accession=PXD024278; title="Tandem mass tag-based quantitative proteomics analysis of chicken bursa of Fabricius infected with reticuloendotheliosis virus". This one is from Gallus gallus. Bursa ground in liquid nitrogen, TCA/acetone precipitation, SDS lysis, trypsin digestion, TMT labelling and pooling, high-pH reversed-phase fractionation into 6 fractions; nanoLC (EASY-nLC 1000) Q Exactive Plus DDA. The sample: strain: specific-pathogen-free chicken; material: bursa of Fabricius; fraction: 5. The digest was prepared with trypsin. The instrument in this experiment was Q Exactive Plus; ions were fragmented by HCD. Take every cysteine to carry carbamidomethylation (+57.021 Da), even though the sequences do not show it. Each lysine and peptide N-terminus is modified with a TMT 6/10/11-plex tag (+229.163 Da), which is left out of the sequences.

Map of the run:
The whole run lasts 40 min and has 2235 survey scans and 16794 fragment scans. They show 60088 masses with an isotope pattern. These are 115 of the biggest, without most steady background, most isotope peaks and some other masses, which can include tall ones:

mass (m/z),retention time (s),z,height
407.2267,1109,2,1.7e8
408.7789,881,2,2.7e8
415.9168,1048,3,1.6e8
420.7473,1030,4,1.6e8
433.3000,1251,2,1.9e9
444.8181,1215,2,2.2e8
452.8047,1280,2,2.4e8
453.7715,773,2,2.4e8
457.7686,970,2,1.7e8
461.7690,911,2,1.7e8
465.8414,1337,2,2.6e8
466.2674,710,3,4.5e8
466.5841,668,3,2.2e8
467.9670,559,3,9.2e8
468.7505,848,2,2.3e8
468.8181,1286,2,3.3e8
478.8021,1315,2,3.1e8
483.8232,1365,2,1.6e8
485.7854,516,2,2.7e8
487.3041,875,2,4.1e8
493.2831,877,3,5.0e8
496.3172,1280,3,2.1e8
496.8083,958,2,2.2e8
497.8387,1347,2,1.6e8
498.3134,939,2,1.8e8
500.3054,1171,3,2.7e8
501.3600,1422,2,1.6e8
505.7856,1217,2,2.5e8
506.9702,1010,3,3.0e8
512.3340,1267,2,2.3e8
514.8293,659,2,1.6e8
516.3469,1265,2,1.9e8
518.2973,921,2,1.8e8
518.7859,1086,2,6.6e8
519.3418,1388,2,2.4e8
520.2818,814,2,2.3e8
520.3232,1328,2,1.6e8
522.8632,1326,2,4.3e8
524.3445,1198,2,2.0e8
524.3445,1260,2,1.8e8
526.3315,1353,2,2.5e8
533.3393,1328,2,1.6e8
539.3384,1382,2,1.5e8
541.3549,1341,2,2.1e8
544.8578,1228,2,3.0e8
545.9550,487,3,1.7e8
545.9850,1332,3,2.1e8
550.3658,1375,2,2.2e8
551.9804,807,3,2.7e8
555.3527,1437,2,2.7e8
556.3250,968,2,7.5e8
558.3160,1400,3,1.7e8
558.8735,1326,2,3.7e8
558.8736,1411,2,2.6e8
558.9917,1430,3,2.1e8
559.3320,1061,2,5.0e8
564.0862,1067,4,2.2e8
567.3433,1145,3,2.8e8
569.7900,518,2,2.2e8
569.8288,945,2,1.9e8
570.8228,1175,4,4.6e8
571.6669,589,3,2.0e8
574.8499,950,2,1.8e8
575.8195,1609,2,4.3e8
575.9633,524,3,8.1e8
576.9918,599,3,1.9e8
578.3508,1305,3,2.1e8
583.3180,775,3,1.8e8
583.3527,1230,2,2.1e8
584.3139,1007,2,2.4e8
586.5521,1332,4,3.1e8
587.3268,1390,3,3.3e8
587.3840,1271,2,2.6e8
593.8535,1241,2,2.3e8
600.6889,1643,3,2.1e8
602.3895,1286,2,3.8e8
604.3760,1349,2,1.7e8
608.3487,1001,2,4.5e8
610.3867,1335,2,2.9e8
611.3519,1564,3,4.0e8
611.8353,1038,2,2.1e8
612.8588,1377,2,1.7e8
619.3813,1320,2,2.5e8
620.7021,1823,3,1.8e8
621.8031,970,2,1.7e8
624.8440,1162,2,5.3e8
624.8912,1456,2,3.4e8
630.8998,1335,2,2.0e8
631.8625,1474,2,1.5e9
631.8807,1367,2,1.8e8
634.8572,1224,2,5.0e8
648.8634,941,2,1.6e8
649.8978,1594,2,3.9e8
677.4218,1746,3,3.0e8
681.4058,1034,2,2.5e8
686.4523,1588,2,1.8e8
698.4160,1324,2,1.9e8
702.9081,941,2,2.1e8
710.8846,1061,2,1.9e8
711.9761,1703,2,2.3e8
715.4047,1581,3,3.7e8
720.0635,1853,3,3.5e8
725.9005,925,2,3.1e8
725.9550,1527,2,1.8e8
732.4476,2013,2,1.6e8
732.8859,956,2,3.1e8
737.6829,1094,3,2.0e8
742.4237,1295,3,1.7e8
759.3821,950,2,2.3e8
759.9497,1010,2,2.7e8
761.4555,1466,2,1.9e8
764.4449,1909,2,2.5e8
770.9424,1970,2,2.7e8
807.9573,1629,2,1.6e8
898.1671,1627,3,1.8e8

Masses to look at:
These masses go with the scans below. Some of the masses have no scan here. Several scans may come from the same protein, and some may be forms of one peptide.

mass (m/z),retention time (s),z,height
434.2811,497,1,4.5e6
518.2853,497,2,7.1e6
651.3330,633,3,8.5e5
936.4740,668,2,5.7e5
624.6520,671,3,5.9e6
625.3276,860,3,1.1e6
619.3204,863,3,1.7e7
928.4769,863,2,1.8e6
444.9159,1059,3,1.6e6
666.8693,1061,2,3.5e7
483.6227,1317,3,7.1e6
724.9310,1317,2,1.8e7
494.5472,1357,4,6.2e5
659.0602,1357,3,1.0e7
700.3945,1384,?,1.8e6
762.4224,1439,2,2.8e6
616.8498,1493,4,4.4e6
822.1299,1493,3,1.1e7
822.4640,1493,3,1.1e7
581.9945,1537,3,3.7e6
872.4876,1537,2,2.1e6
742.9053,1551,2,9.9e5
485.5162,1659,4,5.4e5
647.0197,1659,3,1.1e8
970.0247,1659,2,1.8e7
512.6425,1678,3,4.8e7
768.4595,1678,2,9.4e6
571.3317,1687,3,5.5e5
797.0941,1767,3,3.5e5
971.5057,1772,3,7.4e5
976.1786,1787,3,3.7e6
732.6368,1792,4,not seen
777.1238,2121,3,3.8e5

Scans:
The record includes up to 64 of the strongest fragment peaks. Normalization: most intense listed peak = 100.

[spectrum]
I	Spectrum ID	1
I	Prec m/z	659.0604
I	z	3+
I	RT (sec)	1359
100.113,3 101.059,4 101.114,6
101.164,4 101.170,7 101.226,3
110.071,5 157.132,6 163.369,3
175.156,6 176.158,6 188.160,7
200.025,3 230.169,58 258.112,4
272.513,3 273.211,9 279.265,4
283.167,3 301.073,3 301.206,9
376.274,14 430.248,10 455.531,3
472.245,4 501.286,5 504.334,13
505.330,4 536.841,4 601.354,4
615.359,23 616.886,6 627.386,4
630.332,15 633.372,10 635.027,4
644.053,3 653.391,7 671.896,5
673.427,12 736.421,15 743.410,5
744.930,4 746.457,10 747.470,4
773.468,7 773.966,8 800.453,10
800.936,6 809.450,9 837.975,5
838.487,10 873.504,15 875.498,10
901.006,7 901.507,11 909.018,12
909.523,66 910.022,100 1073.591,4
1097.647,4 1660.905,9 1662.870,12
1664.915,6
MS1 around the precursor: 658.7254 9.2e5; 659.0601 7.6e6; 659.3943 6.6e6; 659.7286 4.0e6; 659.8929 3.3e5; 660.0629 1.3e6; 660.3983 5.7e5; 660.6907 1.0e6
Annotated peaks: 230.169 -> tag ion; 273.211 -> a1+; 301.206 -> b1+; 376.274 -> y1+; 430.248 -> b2+; 501.286 -> b3+; 504.334 -> y2+; 615.359 -> b7++; 616.886 -> y6++; 630.332 -> b4+; 633.372 -> y3+; 653.391 -> prec-NH3+++; 671.896 -> b8++; 673.427 -> y7++; 736.421 -> b9++; 743.410 -> b5+; 746.457 -> y4+; 773.468 -> y9++; 773.966 -> y9++ isotope; 800.453 -> b10++; 837.975 -> y10++; 875.498 -> y5+
Assignment: AEAELKELEQK
Match confidence: 0.99

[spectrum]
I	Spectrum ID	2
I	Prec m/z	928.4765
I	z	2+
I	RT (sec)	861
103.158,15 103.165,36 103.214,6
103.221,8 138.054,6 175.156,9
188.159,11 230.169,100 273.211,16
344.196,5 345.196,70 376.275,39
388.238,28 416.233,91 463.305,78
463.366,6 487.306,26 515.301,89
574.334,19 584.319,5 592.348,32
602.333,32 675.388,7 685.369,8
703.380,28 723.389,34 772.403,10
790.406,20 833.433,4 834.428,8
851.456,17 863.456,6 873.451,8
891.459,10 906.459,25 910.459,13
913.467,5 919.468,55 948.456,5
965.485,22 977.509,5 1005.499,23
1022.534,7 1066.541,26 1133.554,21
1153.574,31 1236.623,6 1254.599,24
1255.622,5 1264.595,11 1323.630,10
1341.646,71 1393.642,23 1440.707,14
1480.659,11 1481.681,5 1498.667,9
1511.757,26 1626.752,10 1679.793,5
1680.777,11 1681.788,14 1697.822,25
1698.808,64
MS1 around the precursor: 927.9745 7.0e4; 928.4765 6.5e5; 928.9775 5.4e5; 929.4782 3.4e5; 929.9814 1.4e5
Annotated peaks: 230.169 -> tag ion; 345.196 -> b1+; 376.275 -> y1+; 388.238 -> a2+; 416.233 -> b2+; 463.305 -> y2+; 487.306 -> a3+; 515.301 -> b3+; 574.334 -> y3-H2O+; 584.319 -> b4-H2O+; 592.348 -> y3+; 602.333 -> b4+; 675.388 -> a5+; 685.369 -> b5-H2O+; 703.380 -> b5+; 723.389 -> y4+; 772.403 -> b6-H2O+; 790.406 -> b6+; 833.433 -> y5-H2O+; 834.428 -> y5-NH3+; 851.456 -> y5+; 873.451 -> b7-H2O+; 891.459 -> b7+; 919.468 -> prec-H2O++; 948.456 -> y6-NH3+; 965.485 -> y6+; 977.509 -> a8+; 1005.499 -> b8+; 1066.541 -> y7+; 1133.554 -> b9+; 1153.574 -> y8+; 1254.599 -> y9+; 1264.595 -> b10+; 1323.630 -> y10-H2O+; 1341.646 -> y10+; 1393.642 -> b11+; 1440.707 -> y11+; 1480.659 -> b12+; 1511.757 -> y12+
Assignment: DAVSTSTNQMESK
Match confidence: 0.99

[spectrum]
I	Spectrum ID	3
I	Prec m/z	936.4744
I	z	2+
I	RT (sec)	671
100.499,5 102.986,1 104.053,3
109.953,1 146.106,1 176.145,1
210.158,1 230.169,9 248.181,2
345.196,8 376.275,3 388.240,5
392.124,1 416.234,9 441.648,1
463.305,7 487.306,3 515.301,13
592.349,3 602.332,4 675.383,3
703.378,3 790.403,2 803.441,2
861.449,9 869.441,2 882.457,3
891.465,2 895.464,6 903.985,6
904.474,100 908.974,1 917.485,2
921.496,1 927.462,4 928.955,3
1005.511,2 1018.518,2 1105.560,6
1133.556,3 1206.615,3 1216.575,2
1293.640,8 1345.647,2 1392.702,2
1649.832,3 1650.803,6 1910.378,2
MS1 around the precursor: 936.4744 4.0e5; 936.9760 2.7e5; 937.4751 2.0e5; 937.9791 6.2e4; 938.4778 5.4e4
Relative to scan 2, the neutral mass is about 16.00 Da heavier. Shared peaks include that scan's b5+, b6+, b7+, b8+, b9+, y1+, y2+ and y3+.
Annotated peaks: 104.053 -> imm. M; 230.169 -> tag ion; 345.196 -> b1+; 376.275 -> y1+; 388.240 -> a2+; 416.234 -> b2+; 463.305 -> y2+; 487.306 -> a3+; 515.301 -> b3+; 592.349 -> y3+; 602.332 -> b4+; 675.383 -> a5+; 703.378 -> b5+; 790.403 -> b6+; 803.441 -> y5-CH4SO+; 891.465 -> b7+; 904.474 -> prec-CH4SO++; 917.485 -> y6-CH4SO+; 927.462 -> prec-H2O++; 1005.511 -> b8+; 1105.560 -> a9+; 1133.556 -> b9+; 1206.615 -> y9-CH4SO+; 1293.640 -> y10-CH4SO+; 1345.647 -> b11-CH4SO+
Assignment: DAVSTSTNQM(+15.99)ESK
Match confidence: 0.99

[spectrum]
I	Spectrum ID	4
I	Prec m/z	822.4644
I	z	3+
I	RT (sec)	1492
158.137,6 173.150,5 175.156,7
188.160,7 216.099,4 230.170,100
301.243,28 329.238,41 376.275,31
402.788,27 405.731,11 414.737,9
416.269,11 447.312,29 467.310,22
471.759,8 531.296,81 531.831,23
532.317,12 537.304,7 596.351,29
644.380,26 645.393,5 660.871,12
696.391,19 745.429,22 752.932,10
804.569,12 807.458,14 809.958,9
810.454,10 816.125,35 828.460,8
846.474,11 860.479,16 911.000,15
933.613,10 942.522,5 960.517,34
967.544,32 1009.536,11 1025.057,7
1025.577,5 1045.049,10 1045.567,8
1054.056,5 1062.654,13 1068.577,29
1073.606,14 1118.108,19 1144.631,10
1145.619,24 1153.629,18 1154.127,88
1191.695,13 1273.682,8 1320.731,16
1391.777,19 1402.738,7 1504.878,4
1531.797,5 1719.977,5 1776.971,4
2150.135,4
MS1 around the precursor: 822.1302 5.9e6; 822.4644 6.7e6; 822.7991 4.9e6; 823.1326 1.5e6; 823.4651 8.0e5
Annotated peaks: 216.099 -> internal-TN; 230.170 -> tag ion; 301.243 -> a1+; 329.238 -> b1+; 376.275 -> y1+; 402.788 -> y3++; 416.269 -> b2+; 447.312 -> y2+; 467.310 -> y4++; 531.296 -> b3+; 531.831 -> y5++; 596.351 -> y6++; 644.380 -> b4+; 660.871 -> y7++; 696.391 -> y8++; 745.429 -> b5+; 752.932 -> y9++; 804.569 -> y3+; 809.958 -> y10++; 810.454 -> y10++ isotope; 816.125 -> prec-H2O+++; 828.460 -> b6-H2O+; 846.474 -> b6+; 860.479 -> y11++; 911.000 -> y12++; 933.613 -> y4+; 960.517 -> b7+; 967.544 -> y13++; 1009.536 -> b14++; 1025.057 -> y14++; 1045.049 -> b15++; 1062.654 -> y5+; 1068.577 -> y15++; 1073.606 -> b8+; 1144.631 -> b9+; 1191.695 -> y6+; 1273.682 -> b10+; 1320.731 -> y7+; 1391.777 -> y8+
Assignment: VSDLTTNLAEEEEKAK via the M+1 peak
Match confidence: 0.99

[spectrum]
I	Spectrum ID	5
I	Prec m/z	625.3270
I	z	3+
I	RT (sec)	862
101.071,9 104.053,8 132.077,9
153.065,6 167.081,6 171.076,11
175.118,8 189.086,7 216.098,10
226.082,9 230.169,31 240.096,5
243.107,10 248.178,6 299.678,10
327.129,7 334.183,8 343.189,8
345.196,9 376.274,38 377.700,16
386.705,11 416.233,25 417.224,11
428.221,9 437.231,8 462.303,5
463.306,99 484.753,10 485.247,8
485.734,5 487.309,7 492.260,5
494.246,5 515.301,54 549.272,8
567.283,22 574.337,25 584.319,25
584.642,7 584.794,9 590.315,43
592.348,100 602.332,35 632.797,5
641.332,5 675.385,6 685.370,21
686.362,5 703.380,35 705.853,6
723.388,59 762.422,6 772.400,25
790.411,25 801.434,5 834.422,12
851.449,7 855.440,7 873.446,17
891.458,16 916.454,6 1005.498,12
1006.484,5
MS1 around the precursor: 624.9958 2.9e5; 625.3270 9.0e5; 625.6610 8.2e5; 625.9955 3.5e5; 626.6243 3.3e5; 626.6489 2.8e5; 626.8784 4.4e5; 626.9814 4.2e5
Annotated peaks: 101.071 -> imm. Q; 104.053 -> imm. M; 171.076 -> internal-ST-H2O; 189.086 -> internal-ST; 216.098 -> internal-TN; 230.169 -> tag ion; 243.107 -> internal-NQ; 345.196 -> b1+; 376.274 -> y1+; 416.233 -> b2+; 463.306 -> y2+; 487.309 -> a3+; 515.301 -> b3+; 574.337 -> y3-H2O+; 584.319 -> b4-H2O+; 592.348 -> y3+; 602.332 -> b4+; 675.385 -> a5+; 685.370 -> b5-H2O+; 703.380 -> b5+; 762.422 -> a6+; 772.400 -> b6-H2O+; 790.411 -> b6+; 873.446 -> b7-H2O+; 891.458 -> b7+; 1005.498 -> b8+
Assignment: DAVSTSTNQM(+15.99)ESK via the M+2 peak
Match confidence: 0.90

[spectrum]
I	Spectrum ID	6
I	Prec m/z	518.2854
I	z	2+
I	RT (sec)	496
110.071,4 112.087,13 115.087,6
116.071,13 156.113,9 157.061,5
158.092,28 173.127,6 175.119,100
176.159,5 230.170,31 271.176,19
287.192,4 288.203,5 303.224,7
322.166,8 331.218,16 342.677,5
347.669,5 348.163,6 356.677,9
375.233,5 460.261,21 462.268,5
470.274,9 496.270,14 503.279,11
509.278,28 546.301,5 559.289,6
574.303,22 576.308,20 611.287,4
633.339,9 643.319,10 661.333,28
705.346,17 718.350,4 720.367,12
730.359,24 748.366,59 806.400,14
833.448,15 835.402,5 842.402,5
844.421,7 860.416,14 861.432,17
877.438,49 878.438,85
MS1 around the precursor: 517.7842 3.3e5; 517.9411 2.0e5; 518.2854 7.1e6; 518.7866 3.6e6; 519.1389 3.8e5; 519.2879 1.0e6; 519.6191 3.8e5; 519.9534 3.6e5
Annotated peaks: 112.087 -> imm. R-NH3; 158.092 -> y1-NH3+; 175.119 -> y1+; 230.170 -> tag ion; 271.176 -> y2-NH3+; 288.203 -> y2+; 303.224 -> a1+; 331.218 -> b1+; 375.233 -> y3+; 460.261 -> b2+; 462.268 -> y4+; 509.278 -> prec-H2O++; 574.303 -> b3+; 576.308 -> y5+; 633.339 -> a4+; 643.319 -> b4-H2O+; 661.333 -> b4+; 705.346 -> y6+; 720.367 -> a5+; 730.359 -> b5-H2O+; 748.366 -> b5+; 844.421 -> b6-NH3+
Assignment: TENSSLR
Match confidence: 0.99

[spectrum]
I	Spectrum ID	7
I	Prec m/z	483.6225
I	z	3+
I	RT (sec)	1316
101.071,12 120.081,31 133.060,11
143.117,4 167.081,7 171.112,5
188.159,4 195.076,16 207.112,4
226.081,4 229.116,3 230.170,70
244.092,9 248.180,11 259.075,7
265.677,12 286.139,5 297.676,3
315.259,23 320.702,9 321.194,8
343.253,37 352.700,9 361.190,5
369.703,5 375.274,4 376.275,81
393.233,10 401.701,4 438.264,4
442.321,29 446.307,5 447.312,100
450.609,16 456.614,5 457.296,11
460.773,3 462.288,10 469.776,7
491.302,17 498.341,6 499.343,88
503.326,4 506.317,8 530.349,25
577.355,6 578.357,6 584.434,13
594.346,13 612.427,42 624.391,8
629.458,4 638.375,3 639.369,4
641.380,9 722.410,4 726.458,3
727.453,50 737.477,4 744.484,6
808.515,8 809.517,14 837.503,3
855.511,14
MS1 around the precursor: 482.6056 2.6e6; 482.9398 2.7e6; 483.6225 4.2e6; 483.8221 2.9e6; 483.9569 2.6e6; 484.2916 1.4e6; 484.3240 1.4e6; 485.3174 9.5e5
Annotated peaks: 101.071 -> imm. Q; 143.117 -> internal-GL-CO; 171.112 -> internal-GL; 229.116 -> internal-LD; 230.170 -> tag ion; 244.092 -> internal-DQ; 265.677 -> y3-CH4SO++; 286.139 -> internal-GLD; 297.676 -> y3++; 315.259 -> a1+; 343.253 -> b1+; 376.275 -> y1+; 442.321 -> b2+; 447.312 -> y2+; 462.288 -> prec-CH4SO+++; 499.343 -> b3+; 530.349 -> y3-CH4SO+; 584.434 -> a4+; 594.346 -> y3+; 612.427 -> b4+; 722.410 -> y4+; 727.453 -> b5+; 837.503 -> b6-H2O+; 855.511 -> b6+
Assignment: IVGLDQM(+15.99)AK
Match confidence: 0.99

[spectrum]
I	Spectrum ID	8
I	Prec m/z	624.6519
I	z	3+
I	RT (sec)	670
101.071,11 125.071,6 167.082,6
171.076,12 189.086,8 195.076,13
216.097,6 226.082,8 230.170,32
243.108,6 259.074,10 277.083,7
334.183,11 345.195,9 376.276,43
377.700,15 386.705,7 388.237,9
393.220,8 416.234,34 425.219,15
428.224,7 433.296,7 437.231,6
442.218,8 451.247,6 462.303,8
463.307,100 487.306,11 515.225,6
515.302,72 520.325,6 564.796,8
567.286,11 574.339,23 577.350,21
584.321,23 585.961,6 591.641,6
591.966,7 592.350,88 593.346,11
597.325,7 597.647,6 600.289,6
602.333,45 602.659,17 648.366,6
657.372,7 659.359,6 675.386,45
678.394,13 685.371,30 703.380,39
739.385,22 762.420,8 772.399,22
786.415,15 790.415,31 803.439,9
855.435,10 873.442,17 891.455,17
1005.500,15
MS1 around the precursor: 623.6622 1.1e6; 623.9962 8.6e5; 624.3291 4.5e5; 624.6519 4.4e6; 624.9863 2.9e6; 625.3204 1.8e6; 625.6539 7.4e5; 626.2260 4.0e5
The same neutral mass as scan 3, in a different charge state and at about the same time. Shared peaks include scan 3's b4+, b5+, b6+, b7+, b8+, y1+, y2+ and y3+.
Annotated peaks: 101.071 -> imm. Q; 171.076 -> internal-ST-H2O; 189.086 -> internal-ST; 216.097 -> internal-TN; 230.170 -> tag ion; 243.108 -> internal-NQ; 259.074 -> internal-M(+15.99)E-H2O; 277.083 -> internal-M(+15.99)E; 345.195 -> b1+; 376.276 -> y1+; 388.237 -> a2+; 416.234 -> b2+; 425.219 -> y5-H2O++; 463.307 -> y2+; 487.306 -> a3+; 515.302 -> b3+; 574.339 -> y3-H2O+; 584.321 -> b4-H2O+; 592.350 -> y3+; 602.333 -> b4+; 675.386 -> a5+; 685.371 -> b5-H2O+; 703.380 -> b5+; 739.385 -> y4+; 762.420 -> a6+; 772.399 -> b6-H2O+; 790.415 -> b6+; 803.439 -> y5-CH4SO+; 873.442 -> b7-H2O+; 891.455 -> b7+; 1005.500 -> b8+
Assignment: DAVSTSTNQM(+15.99)ESK
Match confidence: 0.99

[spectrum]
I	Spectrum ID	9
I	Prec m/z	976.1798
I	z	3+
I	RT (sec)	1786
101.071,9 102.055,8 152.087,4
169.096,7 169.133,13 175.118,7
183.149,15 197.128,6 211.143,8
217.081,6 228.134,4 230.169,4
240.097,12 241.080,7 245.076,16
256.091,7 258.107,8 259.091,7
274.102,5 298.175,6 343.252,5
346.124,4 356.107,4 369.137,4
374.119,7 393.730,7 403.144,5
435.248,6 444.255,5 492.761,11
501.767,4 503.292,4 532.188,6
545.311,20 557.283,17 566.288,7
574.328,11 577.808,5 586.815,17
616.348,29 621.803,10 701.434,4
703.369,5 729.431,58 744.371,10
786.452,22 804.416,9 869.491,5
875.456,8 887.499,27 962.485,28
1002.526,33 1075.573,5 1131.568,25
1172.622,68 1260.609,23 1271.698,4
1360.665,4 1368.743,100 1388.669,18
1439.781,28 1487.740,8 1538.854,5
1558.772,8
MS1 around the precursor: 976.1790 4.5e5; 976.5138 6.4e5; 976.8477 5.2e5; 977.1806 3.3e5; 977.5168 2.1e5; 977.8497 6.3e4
Annotated peaks: 101.071 -> imm. Q; 102.055 -> imm. E; 169.096 -> internal-AP; 169.133 -> internal-PV-CO; 175.118 -> y1+; 183.149 -> internal-PL-CO; 197.128 -> internal-PV; 211.143 -> internal-PL; 217.081 -> internal-TD; 228.134 -> internal-QV; 230.169 -> tag ion; 240.097 -> internal-EQ-H2O; 241.080 -> internal-EE-H2O; 245.076 -> internal-DE; 256.091 -> internal-SDA-H2O; 258.107 -> internal-EQ; 259.091 -> internal-EE; 274.102 -> internal-SDA; 298.175 -> internal-PLS; 343.252 -> b1+; 346.124 -> internal-TDE; 356.107 -> internal-DEE-H2O; 374.119 -> internal-DEE; 403.144 -> internal-GTDE; 503.292 -> y5+; 545.311 -> b3+; 574.328 -> y6+; 577.808 -> y12-H2O++; 586.815 -> y12++; 616.348 -> b4+; 701.434 -> a5+; 703.369 -> y7+; 729.431 -> b5+; 786.452 -> b6+; 804.416 -> y8+; 869.491 -> b7-H2O+; 875.456 -> y9+; 887.499 -> b7+; 962.485 -> y10+; 1002.526 -> b8+; 1075.573 -> y11+; 1131.568 -> b9+; 1172.622 -> y12+; 1260.609 -> b10+; 1271.698 -> y13+; 1360.665 -> a11+; 1368.743 -> y14+; 1388.669 -> b11+; 1439.781 -> y15+; 1487.740 -> b12+; 1538.854 -> y16+; 1558.772 -> b13+
Assignment: LSDALGTDEEQVAPVPLSATEASAGIR
Match confidence: 0.99

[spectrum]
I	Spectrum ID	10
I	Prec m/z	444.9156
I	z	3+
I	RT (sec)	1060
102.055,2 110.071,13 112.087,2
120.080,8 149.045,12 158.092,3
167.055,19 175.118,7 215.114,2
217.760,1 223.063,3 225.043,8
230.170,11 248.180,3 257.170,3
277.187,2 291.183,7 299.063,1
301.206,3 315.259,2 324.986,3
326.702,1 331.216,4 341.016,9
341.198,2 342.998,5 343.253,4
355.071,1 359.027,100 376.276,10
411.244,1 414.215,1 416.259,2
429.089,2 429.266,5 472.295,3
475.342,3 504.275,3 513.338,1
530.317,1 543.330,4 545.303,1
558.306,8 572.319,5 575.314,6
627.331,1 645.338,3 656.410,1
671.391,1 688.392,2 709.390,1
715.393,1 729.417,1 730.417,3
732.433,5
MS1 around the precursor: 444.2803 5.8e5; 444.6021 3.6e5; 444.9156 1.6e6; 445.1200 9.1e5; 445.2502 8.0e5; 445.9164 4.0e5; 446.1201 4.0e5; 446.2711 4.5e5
Annotated peaks: 102.055 -> imm. E; 112.087 -> imm. R-NH3; 158.092 -> y1-NH3+; 175.118 -> y1+; 230.170 -> tag ion; 301.206 -> b1+; 429.266 -> b2+; 504.275 -> y4+; 558.306 -> b3+; 575.314 -> y5+; 627.331 -> b4-H2O+; 645.338 -> b4+; 688.392 -> y6+
Assignment: AQESLASLER
Match confidence: 0.90

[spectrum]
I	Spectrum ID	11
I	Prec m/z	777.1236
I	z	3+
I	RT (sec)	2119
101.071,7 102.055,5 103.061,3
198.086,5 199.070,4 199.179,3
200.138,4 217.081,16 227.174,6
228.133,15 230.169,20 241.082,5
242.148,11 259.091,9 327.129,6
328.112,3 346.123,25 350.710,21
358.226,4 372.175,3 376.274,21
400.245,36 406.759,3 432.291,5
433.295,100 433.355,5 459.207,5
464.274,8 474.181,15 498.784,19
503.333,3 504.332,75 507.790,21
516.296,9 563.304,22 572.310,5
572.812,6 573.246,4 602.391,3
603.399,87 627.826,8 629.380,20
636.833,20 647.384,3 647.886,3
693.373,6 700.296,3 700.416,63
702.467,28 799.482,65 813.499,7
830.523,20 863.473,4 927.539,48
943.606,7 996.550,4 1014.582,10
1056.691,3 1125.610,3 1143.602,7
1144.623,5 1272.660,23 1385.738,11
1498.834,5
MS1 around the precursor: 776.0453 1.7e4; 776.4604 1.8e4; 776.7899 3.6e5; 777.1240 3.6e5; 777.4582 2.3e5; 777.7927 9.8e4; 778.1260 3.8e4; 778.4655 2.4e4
Annotated peaks: 101.071 -> imm. Q; 102.055 -> imm. E; 199.070 -> internal-SE-H2O; 199.179 -> internal-LL-CO; 200.138 -> internal-VQ-CO; 217.081 -> internal-SE; 227.174 -> internal-LL; 228.133 -> internal-VQ; 230.169 -> tag ion; 241.082 -> internal-EE-H2O; 242.148 -> internal-LQ; 259.091 -> internal-EE; 328.112 -> internal-SEE-H2O; 346.123 -> internal-SEE; 358.226 -> b1+; 372.175 -> internal-EEL; 376.274 -> y1+; 433.295 -> y2+; 459.207 -> internal-SEEL; 474.181 -> internal-QSEE; 504.332 -> y3+; 516.296 -> b3+; 603.399 -> y4+; 629.380 -> b4+; 700.416 -> b5+; 702.467 -> y5+; 799.482 -> b6+; 813.499 -> y6-NH3+; 830.523 -> y6+; 927.539 -> b7+; 943.606 -> y7+; 996.550 -> b8-H2O+; 1014.582 -> b8+; 1056.691 -> y8+; 1125.610 -> b9-H2O+; 1143.602 -> b9+; 1272.660 -> b10+; 1385.738 -> b11+; 1498.834 -> b12+
Assignment: QASLAVQSEELLQVVAGK via the M+1 peak
Match confidence: 0.99

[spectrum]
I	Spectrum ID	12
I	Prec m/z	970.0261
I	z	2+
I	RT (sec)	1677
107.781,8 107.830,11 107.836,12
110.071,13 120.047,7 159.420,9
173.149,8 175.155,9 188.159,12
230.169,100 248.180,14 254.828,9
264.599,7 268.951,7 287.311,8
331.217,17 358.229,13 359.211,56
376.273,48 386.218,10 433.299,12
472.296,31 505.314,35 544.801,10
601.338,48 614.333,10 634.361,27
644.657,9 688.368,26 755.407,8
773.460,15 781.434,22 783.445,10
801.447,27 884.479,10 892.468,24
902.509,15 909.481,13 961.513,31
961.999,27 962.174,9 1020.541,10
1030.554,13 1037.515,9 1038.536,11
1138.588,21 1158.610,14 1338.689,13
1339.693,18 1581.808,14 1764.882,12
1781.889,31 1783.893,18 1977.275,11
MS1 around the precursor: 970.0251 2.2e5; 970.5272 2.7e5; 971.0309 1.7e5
Annotated peaks: 230.169 -> tag ion; 331.217 -> a1+; 359.211 -> b1+; 376.273 -> y1+; 472.296 -> b2+; 505.314 -> y2+; 601.338 -> b3+; 634.361 -> y3+; 688.368 -> b4+; 773.460 -> a5+; 781.434 -> y4+; 783.445 -> b5-H2O+; 801.447 -> b5+; 884.479 -> b6-H2O+; 892.468 -> y5-NH3+; 902.509 -> b6+; 909.481 -> y5+; 961.513 -> prec-NH3++; 1030.554 -> b7+; 1138.588 -> y7+; 1158.610 -> b8+; 1338.689 -> y9+; 1339.693 -> y9+ isotope
Assignment: EIESLTQQFEEK
Match confidence: 0.99

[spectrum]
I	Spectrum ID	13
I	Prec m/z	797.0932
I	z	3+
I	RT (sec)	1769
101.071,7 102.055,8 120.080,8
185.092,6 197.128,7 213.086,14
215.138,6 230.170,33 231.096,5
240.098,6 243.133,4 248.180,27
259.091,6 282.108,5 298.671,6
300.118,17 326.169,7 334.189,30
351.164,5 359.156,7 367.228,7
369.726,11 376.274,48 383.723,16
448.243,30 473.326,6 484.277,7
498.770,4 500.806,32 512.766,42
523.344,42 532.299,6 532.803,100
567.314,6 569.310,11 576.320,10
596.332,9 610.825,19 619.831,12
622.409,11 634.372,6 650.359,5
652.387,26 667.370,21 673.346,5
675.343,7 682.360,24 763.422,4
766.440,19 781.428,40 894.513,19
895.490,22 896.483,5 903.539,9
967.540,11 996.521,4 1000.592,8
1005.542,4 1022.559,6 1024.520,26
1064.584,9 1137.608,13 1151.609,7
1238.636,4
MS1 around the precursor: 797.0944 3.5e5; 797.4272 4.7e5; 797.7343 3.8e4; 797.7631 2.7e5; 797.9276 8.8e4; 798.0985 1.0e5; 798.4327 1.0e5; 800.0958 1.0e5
Annotated peaks: 101.071 -> imm. Q; 102.055 -> imm. E; 120.080 -> imm. F; 197.128 -> internal-LT-H2O; 213.086 -> internal-TE-H2O; 215.138 -> internal-LT; 230.170 -> tag ion; 231.096 -> internal-TE; 243.133 -> internal-EL; 259.091 -> internal-EE; 298.671 -> b3++; 334.189 -> b4++; 359.156 -> internal-TEQ; 367.228 -> b1+; 376.274 -> y1+; 383.723 -> b5++; 448.243 -> b6++; 512.766 -> b7++; 523.344 -> y2+; 569.310 -> b8++; 596.332 -> b3+; 610.825 -> b9-H2O++; 619.831 -> b9++; 634.372 -> y3-H2O+; 652.387 -> y3+; 667.370 -> b4+; 675.343 -> b10-H2O++; 763.422 -> y4-H2O+; 766.440 -> b5+; 781.428 -> y4+; 894.513 -> y5+; 895.490 -> b6+; 1005.542 -> y6-NH3+; 1022.559 -> y6+; 1024.520 -> b7+; 1137.608 -> b8+; 1151.609 -> y7+
Assignment: HTQAVEELTEQLEQ(+0.98)FK
Match confidence: 0.99

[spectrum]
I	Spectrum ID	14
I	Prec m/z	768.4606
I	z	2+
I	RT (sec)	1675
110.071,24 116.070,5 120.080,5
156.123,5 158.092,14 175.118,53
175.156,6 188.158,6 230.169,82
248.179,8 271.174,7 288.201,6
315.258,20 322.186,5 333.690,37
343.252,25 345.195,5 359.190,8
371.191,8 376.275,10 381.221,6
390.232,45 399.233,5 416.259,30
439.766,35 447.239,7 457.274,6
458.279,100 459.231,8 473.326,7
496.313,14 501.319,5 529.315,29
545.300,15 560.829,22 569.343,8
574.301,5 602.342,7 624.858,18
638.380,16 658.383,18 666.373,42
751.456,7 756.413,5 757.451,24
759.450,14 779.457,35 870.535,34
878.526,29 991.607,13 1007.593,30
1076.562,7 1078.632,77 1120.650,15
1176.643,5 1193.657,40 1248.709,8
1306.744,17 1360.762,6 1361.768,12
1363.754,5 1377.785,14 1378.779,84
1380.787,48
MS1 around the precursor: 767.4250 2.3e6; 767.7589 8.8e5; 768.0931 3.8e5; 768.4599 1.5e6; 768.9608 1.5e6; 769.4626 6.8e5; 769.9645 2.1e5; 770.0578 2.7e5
Annotated peaks: 110.071 -> imm. H; 158.092 -> y1-NH3+; 175.118 -> y1+; 230.169 -> tag ion; 271.174 -> y2-NH3+; 288.201 -> y2+; 315.258 -> a1+; 322.186 -> internal-AHL; 343.252 -> b1+; 371.191 -> internal-LEQ; 390.232 -> b5++; 399.233 -> y3-NH3+; 416.259 -> y3+; 439.766 -> b6++; 458.279 -> b2+; 496.313 -> b7++; 501.319 -> a3+; 529.315 -> b3+; 545.300 -> y4+; 560.829 -> b8++; 624.858 -> b9++; 638.380 -> a4+; 658.383 -> y5+; 666.373 -> b4+; 757.451 -> y6+; 759.450 -> prec-H2O++; 779.457 -> b5+; 870.535 -> y7+; 878.526 -> b6+; 991.607 -> b7+; 1007.593 -> y8+; 1078.632 -> y9+; 1120.650 -> b8+; 1193.657 -> y10+; 1248.709 -> b9+
Assignment: LDAHLVLEQLR
Match confidence: 0.99

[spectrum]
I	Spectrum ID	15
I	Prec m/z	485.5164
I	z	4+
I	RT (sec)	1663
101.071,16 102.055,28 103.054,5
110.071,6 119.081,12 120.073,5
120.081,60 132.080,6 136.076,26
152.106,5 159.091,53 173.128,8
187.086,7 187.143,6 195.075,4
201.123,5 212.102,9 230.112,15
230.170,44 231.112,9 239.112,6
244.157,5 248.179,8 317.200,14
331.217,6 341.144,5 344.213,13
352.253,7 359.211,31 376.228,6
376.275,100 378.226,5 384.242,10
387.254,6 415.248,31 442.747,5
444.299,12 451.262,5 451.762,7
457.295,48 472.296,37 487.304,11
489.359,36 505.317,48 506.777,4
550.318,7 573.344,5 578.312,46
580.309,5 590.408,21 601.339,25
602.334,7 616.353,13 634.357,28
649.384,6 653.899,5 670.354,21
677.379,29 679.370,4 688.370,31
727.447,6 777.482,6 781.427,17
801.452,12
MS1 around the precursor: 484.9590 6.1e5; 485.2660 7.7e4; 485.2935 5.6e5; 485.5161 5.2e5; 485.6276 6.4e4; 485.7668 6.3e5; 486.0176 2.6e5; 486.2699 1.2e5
The same neutral mass as scan 12, at another charge and at about the same time. Recurring here: scan 12's b2+, b3+, b4+, b5+, y1+, y2+, y3+ and y4+.
Annotated peaks: 101.071 -> imm. Q; 102.055 -> imm. E; 120.081 -> imm. F; 173.128 -> internal-SL-CO; 201.123 -> internal-SL; 212.102 -> internal-TQ-H2O; 230.112 -> internal-TQ; 230.170 -> tag ion; 244.157 -> y2-H2O++; 331.217 -> a1+; 359.211 -> b1+; 376.275 -> y1+; 444.299 -> a2+; 472.296 -> b2+; 487.304 -> y2-H2O+; 505.317 -> y2+; 573.344 -> a3+; 601.339 -> b3+; 616.353 -> y3-H2O+; 634.357 -> y3+; 670.354 -> b4-H2O+; 688.370 -> b4+; 781.427 -> y4+; 801.452 -> b5+
Assignment: EIESLTQQFEEK
Match confidence: 0.99

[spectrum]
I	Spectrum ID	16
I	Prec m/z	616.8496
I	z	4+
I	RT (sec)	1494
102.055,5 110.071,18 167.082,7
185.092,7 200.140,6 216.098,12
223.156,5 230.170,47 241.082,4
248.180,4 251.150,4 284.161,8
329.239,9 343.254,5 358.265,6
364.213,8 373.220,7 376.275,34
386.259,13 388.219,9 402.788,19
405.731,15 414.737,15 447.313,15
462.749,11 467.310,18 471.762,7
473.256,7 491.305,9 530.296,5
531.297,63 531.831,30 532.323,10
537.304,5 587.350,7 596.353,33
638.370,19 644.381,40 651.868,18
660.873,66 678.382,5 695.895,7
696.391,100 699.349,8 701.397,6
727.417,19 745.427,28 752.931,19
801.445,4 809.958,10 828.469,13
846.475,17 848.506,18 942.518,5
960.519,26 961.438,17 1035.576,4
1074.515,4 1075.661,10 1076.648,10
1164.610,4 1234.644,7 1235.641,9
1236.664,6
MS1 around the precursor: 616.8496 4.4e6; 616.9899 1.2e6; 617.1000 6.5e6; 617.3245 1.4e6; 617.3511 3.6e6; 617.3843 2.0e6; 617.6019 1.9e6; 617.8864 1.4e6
Annotated peaks: 102.055 -> imm. E; 216.098 -> internal-TN; 230.170 -> tag ion; 329.239 -> b1+; 358.265 -> y1-H2O+; 376.275 -> y1+; 402.788 -> y3++; 447.313 -> y2+; 467.310 -> y4++; 531.297 -> b3+; 531.831 -> y5++; 587.350 -> y6-H2O++; 596.353 -> y6++; 644.381 -> b4+; 651.868 -> y7-H2O++; 660.873 -> y7++; 696.391 -> y8++; 727.417 -> b5-H2O+; 745.427 -> b5+; 752.931 -> y9++; 801.445 -> y10-NH3++; 809.958 -> y10++; 828.469 -> b6-H2O+; 846.475 -> b6+; 960.519 -> b7+
Assignment: VSDLTTNLAEEEEKAK
Match confidence: 0.99

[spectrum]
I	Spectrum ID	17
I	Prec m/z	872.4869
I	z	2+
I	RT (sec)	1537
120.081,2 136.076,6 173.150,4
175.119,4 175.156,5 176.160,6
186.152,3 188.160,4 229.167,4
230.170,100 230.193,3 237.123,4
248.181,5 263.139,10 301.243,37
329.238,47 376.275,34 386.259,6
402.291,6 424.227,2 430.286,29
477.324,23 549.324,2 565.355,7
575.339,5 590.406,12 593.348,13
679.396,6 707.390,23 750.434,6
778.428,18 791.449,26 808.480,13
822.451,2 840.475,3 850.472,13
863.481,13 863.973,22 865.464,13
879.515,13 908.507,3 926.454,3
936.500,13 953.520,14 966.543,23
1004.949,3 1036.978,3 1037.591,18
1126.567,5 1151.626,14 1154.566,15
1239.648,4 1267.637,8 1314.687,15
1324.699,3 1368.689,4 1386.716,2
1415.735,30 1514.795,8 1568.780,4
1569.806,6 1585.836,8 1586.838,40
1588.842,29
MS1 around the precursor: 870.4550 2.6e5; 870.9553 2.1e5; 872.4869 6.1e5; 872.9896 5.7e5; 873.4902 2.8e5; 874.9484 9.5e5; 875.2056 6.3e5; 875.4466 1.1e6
Annotated peaks: 136.076 -> imm. Y; 230.170 -> tag ion; 301.243 -> a1+; 329.238 -> b1+; 376.275 -> y1+; 402.291 -> a2+; 430.286 -> b2+; 477.324 -> y2+; 565.355 -> a3+; 575.339 -> b3-H2O+; 590.406 -> y3+; 593.348 -> b3+; 679.396 -> a4+; 707.390 -> b4+; 750.434 -> a5+; 778.428 -> b5+; 791.449 -> y4-NH3+; 808.480 -> y4+; 863.481 -> prec-H2O++; 863.973 -> prec-NH3++; 865.464 -> b6+; 879.515 -> y5+; 908.507 -> a7+; 936.500 -> b7+; 966.543 -> y6+; 1126.567 -> a8+; 1151.626 -> y8+; 1154.566 -> b8+; 1314.687 -> y9+; 1368.689 -> b10+; 1415.735 -> y10+
Assignment: VTYNASAW(+31.99)LTK
Match confidence: 0.90

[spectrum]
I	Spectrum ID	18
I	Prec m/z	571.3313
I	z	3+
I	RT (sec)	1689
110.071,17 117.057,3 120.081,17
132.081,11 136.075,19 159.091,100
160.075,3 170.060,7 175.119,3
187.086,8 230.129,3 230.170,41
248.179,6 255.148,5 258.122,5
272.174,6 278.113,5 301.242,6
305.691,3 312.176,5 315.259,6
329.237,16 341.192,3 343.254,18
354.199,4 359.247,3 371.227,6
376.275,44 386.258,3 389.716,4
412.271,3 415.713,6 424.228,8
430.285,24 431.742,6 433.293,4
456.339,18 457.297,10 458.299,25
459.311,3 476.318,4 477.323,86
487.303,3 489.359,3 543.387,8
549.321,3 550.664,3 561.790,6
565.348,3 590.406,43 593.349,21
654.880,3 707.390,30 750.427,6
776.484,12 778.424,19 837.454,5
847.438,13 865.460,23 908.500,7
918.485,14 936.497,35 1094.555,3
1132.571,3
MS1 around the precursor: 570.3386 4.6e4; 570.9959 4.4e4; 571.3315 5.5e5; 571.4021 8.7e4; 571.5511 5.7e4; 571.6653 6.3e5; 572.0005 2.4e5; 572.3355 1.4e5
Against scan 17, the neutral mass is about 31.99 Da lighter. The peaks in common include that scan's b3+, b4+, b5+, b6+, b7+, y1+, y2+ and y3+. Moved by the same mass: that scan's y4+ to 776.484.
Annotated peaks: 136.075 -> imm. Y; 159.091 -> imm. W; 230.129 -> internal-AW-CO; 230.170 -> tag ion; 258.122 -> internal-AW; 278.113 -> internal-YN; 301.242 -> a1+; 329.237 -> b1+; 359.247 -> y1-NH3+; 376.275 -> y1+; 412.271 -> b2-H2O+; 430.285 -> b2+; 459.311 -> y2-H2O+; 477.323 -> y2+; 565.348 -> a3+; 590.406 -> y3+; 593.349 -> b3+; 707.390 -> b4+; 776.484 -> y4+; 778.424 -> b5+; 865.460 -> b6+; 908.500 -> a7+; 918.485 -> b7-H2O+; 936.497 -> b7+
Assignment: VTYNASAWLTK
Match confidence: 0.99

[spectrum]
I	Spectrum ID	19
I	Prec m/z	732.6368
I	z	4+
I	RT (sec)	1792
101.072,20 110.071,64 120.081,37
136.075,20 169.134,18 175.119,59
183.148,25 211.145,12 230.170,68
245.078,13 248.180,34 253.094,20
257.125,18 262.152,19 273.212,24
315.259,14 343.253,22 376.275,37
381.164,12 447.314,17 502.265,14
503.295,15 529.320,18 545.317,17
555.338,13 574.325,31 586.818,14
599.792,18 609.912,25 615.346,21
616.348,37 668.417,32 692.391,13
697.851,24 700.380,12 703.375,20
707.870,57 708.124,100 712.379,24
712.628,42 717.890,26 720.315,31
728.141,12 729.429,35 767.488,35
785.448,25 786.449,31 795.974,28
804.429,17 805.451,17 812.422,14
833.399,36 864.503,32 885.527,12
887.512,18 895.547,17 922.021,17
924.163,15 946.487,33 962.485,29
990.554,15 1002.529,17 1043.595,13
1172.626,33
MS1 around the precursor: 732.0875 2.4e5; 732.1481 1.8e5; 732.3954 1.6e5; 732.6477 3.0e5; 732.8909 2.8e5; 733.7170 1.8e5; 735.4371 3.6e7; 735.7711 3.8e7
Annotated peaks: 101.072 -> imm. Q; 175.119 -> y1+; 230.170 -> tag ion; 315.259 -> a1+; 343.253 -> b1+; 503.295 -> y5+; 545.317 -> b3+; 574.325 -> y6+; 586.818 -> y12++; 616.348 -> b4+; 703.375 -> y7+; 728.141 -> prec-NH3++++; 729.429 -> b5+; 786.449 -> b6+; 804.429 -> y8+; 887.512 -> b7+; 962.485 -> y10+; 1002.529 -> b8+; 1172.626 -> y12+
Assignment: LSDALGTDEEQVAPVPLSATEASAGIR via the M+1 peak
Match confidence: 0.99

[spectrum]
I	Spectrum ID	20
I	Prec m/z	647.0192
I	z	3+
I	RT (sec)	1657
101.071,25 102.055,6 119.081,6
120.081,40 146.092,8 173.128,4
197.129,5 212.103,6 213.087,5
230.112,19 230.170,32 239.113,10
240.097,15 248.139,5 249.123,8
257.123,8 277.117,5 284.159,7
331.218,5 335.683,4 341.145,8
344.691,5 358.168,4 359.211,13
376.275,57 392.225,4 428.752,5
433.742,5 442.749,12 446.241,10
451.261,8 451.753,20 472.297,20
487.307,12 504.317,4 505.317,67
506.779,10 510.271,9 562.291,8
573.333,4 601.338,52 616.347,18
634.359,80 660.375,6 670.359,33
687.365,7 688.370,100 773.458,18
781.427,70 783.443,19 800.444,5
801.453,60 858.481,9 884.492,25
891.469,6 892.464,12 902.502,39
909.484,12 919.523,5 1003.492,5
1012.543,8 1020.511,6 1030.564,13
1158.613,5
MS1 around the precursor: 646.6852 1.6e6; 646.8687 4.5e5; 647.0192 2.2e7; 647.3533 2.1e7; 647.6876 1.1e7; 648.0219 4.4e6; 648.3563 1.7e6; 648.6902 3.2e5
Same neutral mass as scan 15, in a different charge state and at about the same time. Shared peaks include that scan's b2+, b3+, b4+, b5+, y1+, y2+, y3+ and y4+.
Annotated peaks: 101.071 -> imm. Q; 102.055 -> imm. E; 120.081 -> imm. F; 212.103 -> internal-TQ-H2O; 230.112 -> internal-TQ; 230.170 -> tag ion; 249.123 -> internal-FE-CO; 257.123 -> internal-QQ; 277.117 -> internal-FE; 331.218 -> a1+; 359.211 -> b1+; 376.275 -> y1+; 446.241 -> y5-H2O++; 472.297 -> b2+; 487.307 -> y2-H2O+; 505.317 -> y2+; 510.271 -> y6-H2O++; 601.338 -> b3+; 616.347 -> y3-H2O+; 634.359 -> y3+; 660.375 -> a4+; 670.359 -> b4-H2O+; 688.370 -> b4+; 773.458 -> a5+; 781.427 -> y4+; 783.443 -> b5-H2O+; 801.453 -> b5+; 884.492 -> b6-H2O+; 891.469 -> y5-H2O+; 892.464 -> y5-NH3+; 902.502 -> b6+; 909.484 -> y5+; 1012.543 -> b7-H2O+; 1020.511 -> y6-NH3+; 1030.564 -> b7+; 1158.613 -> b8+
Assignment: EIESLTQQFEEK
Match confidence: 0.99

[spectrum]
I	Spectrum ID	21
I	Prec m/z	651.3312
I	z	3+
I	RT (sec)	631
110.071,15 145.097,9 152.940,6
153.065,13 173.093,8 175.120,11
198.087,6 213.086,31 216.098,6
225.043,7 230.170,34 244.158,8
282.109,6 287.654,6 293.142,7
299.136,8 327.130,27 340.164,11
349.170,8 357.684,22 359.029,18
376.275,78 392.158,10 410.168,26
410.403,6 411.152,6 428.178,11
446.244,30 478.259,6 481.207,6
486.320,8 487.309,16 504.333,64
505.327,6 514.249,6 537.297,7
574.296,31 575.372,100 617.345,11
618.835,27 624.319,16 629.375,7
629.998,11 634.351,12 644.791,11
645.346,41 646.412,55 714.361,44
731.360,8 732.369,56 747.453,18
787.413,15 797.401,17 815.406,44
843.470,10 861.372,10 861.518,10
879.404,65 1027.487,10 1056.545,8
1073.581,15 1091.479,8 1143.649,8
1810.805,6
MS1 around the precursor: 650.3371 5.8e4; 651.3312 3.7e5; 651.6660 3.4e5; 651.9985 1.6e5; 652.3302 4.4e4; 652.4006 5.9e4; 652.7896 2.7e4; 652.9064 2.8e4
Annotated peaks: 145.097 -> internal-TA-CO; 173.093 -> internal-TA; 198.087 -> internal-NT-H2O; 213.086 -> internal-PD; 216.098 -> internal-NT; 230.170 -> tag ion; 244.158 -> y2-NH3++; 327.130 -> internal-PDN; 376.275 -> y1+; 428.178 -> internal-PDNT; 446.244 -> b2+; 486.320 -> y2-H2O+; 487.309 -> y2-NH3+; 504.333 -> y2+; 537.297 -> y8++; 574.296 -> b3+; 575.372 -> y3+; 617.345 -> a4+; 629.375 -> y4-NH3+; 629.998 -> prec-CH4SO+++; 645.346 -> b4+; 646.412 -> y4+; 714.361 -> b5-H2O+; 732.369 -> b5+; 747.453 -> y5+; 815.406 -> b6-CH4SO+; 879.404 -> b6+; 1027.487 -> b8-CH4SO+; 1056.545 -> y8-NH3+; 1073.581 -> y8+; 1091.479 -> b8+
Assignment: TDQASM(+15.99)PDNTAAQK
Match confidence: 0.99

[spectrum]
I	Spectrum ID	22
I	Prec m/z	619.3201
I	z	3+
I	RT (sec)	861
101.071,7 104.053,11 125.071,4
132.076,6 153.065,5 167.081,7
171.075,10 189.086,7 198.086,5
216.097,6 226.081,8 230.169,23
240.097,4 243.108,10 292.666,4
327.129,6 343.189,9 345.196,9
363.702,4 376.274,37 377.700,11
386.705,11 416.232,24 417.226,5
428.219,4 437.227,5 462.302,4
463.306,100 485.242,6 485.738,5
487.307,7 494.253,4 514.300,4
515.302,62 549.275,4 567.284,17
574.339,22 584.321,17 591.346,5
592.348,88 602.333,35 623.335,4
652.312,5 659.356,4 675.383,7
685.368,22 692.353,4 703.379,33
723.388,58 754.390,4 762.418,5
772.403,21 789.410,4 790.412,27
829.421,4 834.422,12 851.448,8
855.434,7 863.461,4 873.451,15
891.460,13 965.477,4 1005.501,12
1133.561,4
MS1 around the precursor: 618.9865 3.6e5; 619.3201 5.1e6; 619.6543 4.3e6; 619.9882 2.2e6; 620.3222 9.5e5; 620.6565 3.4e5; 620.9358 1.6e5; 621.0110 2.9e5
Same neutral mass as scan 2, in a different charge state and at about the same time. The peaks in common include scan 2's b7+, b8+, b9+, y1+, y2+, y3+, y4+ and y5+.
Annotated peaks: 101.071 -> imm. Q; 104.053 -> imm. M; 171.075 -> internal-ST-H2O; 189.086 -> internal-ST; 198.086 -> internal-TN-H2O; 216.097 -> internal-TN; 230.169 -> tag ion; 243.108 -> internal-NQ; 345.196 -> b1+; 376.274 -> y1+; 416.232 -> b2+; 417.226 -> y5-H2O++; 463.306 -> y2+; 487.307 -> a3+; 515.302 -> b3+; 574.339 -> y3-H2O+; 584.321 -> b4-H2O+; 592.348 -> y3+; 602.333 -> b4+; 675.383 -> a5+; 685.368 -> b5-H2O+; 703.379 -> b5+; 723.388 -> y4+; 762.418 -> a6+; 772.403 -> b6-H2O+; 790.412 -> b6+; 834.422 -> y5-NH3+; 851.448 -> y5+; 863.461 -> a7+; 873.451 -> b7-H2O+; 891.460 -> b7+; 1005.501 -> b8+; 1133.561 -> b9+
Assignment: DAVSTSTNQMESK
Match confidence: 0.99

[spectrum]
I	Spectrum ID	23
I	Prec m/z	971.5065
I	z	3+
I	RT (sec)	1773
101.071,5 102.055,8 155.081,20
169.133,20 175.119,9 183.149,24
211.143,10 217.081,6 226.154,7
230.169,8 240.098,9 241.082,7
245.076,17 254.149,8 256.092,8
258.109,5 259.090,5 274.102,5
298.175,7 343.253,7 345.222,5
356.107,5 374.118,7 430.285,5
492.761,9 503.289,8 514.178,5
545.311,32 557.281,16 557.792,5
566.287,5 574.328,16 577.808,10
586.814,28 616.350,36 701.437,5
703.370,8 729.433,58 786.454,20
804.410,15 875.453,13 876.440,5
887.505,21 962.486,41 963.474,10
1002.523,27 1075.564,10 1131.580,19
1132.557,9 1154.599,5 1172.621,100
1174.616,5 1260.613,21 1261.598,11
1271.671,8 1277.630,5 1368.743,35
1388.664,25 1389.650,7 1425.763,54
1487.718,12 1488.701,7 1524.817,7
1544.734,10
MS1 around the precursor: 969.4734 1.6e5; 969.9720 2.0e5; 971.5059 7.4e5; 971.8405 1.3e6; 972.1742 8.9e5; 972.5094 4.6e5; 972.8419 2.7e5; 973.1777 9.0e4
Annotated peaks: 101.071 -> imm. Q; 102.055 -> imm. E; 155.081 -> internal-GP; 175.119 -> y1+; 183.149 -> internal-PL-CO; 211.143 -> internal-PL; 217.081 -> internal-TD; 230.169 -> tag ion; 240.098 -> internal-EQ-H2O; 241.082 -> internal-EE-H2O; 245.076 -> internal-DE; 254.149 -> internal-VGP; 256.092 -> internal-SDA-H2O; 258.109 -> internal-EQ; 259.090 -> internal-EE; 274.102 -> internal-SDA; 298.175 -> internal-PLS; 343.253 -> b1+; 345.222 -> y3+; 356.107 -> internal-DEE-H2O; 374.118 -> internal-DEE; 430.285 -> b2+; 503.289 -> y5+; 545.311 -> b3+; 574.328 -> y6+; 577.808 -> y12-H2O++; 586.814 -> y12++; 616.350 -> b4+; 701.437 -> a5+; 703.370 -> y7+; 729.433 -> b5+; 786.454 -> b6+; 804.410 -> y8+; 875.453 -> y9+; 887.505 -> b7+; 962.486 -> y10+; 1002.523 -> b8+; 1075.564 -> y11+; 1131.580 -> b9+; 1154.599 -> y12-H2O+; 1172.621 -> y12+; 1260.613 -> b10+; 1271.671 -> y13+; 1368.743 -> y14+; 1388.664 -> b11+; 1425.763 -> y15+; 1487.718 -> b12+; 1524.817 -> y16+; 1544.734 -> b13+
Assignment: LSDALGTDEEQVGPVPLSATEASAGIR
Match confidence: 0.99

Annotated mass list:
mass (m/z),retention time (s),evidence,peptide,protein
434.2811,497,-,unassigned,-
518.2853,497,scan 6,TENSSLR,KTN1
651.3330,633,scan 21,TDQASM(+15.99)PDNTAAQK,MYH11 (or a close relative)
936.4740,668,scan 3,DAVSTSTNQM(+15.99)ESK,KTN1
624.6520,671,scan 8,DAVSTSTNQM(+15.99)ESK,KTN1
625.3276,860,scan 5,DAVSTSTNQM(+15.99)ESK via the M+2 peak,KTN1
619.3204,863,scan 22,DAVSTSTNQMESK,KTN1
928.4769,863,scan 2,DAVSTSTNQMESK,KTN1
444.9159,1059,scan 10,AQESLASLER,KTN1
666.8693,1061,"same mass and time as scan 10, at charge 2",AQESLASLER,KTN1
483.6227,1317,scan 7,IVGLDQM(+15.99)AK,MYH11
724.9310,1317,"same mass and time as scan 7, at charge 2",IVGLDQM(+15.99)AK,MYH11
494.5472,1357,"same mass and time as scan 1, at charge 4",AEAELKELEQK,MYH11
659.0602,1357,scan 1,AEAELKELEQK,MYH11
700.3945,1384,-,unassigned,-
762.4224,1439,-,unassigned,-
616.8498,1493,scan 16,VSDLTTNLAEEEEKAK,MYH11
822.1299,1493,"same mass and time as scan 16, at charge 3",VSDLTTNLAEEEEKAK,MYH11
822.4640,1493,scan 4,VSDLTTNLAEEEEKAK via the M+1 peak,MYH11
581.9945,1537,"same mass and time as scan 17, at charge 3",VTYNASAW(+31.99)LTK,MYH11
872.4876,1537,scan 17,VTYNASAW(+31.99)LTK,MYH11
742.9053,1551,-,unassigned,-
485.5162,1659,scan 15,EIESLTQQFEEK,MYH11
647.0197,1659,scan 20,EIESLTQQFEEK,MYH11
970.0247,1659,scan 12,EIESLTQQFEEK,MYH11
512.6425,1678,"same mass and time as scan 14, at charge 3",LDAHLVLEQLR,MYH11
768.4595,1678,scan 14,LDAHLVLEQLR,MYH11
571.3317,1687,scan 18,VTYNASAWLTK,MYH11
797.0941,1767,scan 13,HTQAVEELTEQLEQ(+0.98)FK,MYH11
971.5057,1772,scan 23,LSDALGTDEEQVGPVPLSATEASAGIR,a variant or close relative of KTN1
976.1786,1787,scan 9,LSDALGTDEEQVAPVPLSATEASAGIR,KTN1
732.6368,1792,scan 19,LSDALGTDEEQVAPVPLSATEASAGIR via the M+1 peak,KTN1
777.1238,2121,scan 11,QASLAVQSEELLQVVAGK via the M+1 peak,KTN1

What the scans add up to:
- Scans 1, 4, 7, 12, 13, 14, 15, 16, 17, 18, 20 and 21: 8 peptides of Myosin-11 (MYH11, P10587). These scans cover residues 373-386, 590-600, 631-639, 696-706, 877-887, 1014-1029, 1207-1222 and 1406-1417 of its 1979 residues. 1 of the peptides could also come from a close relative.
- Scans 2, 3, 5, 6, 8, 9, 10, 11, 19, 22 and 23: 6 peptides of Kinectin (KTN1, Q90631) or of its close relatives.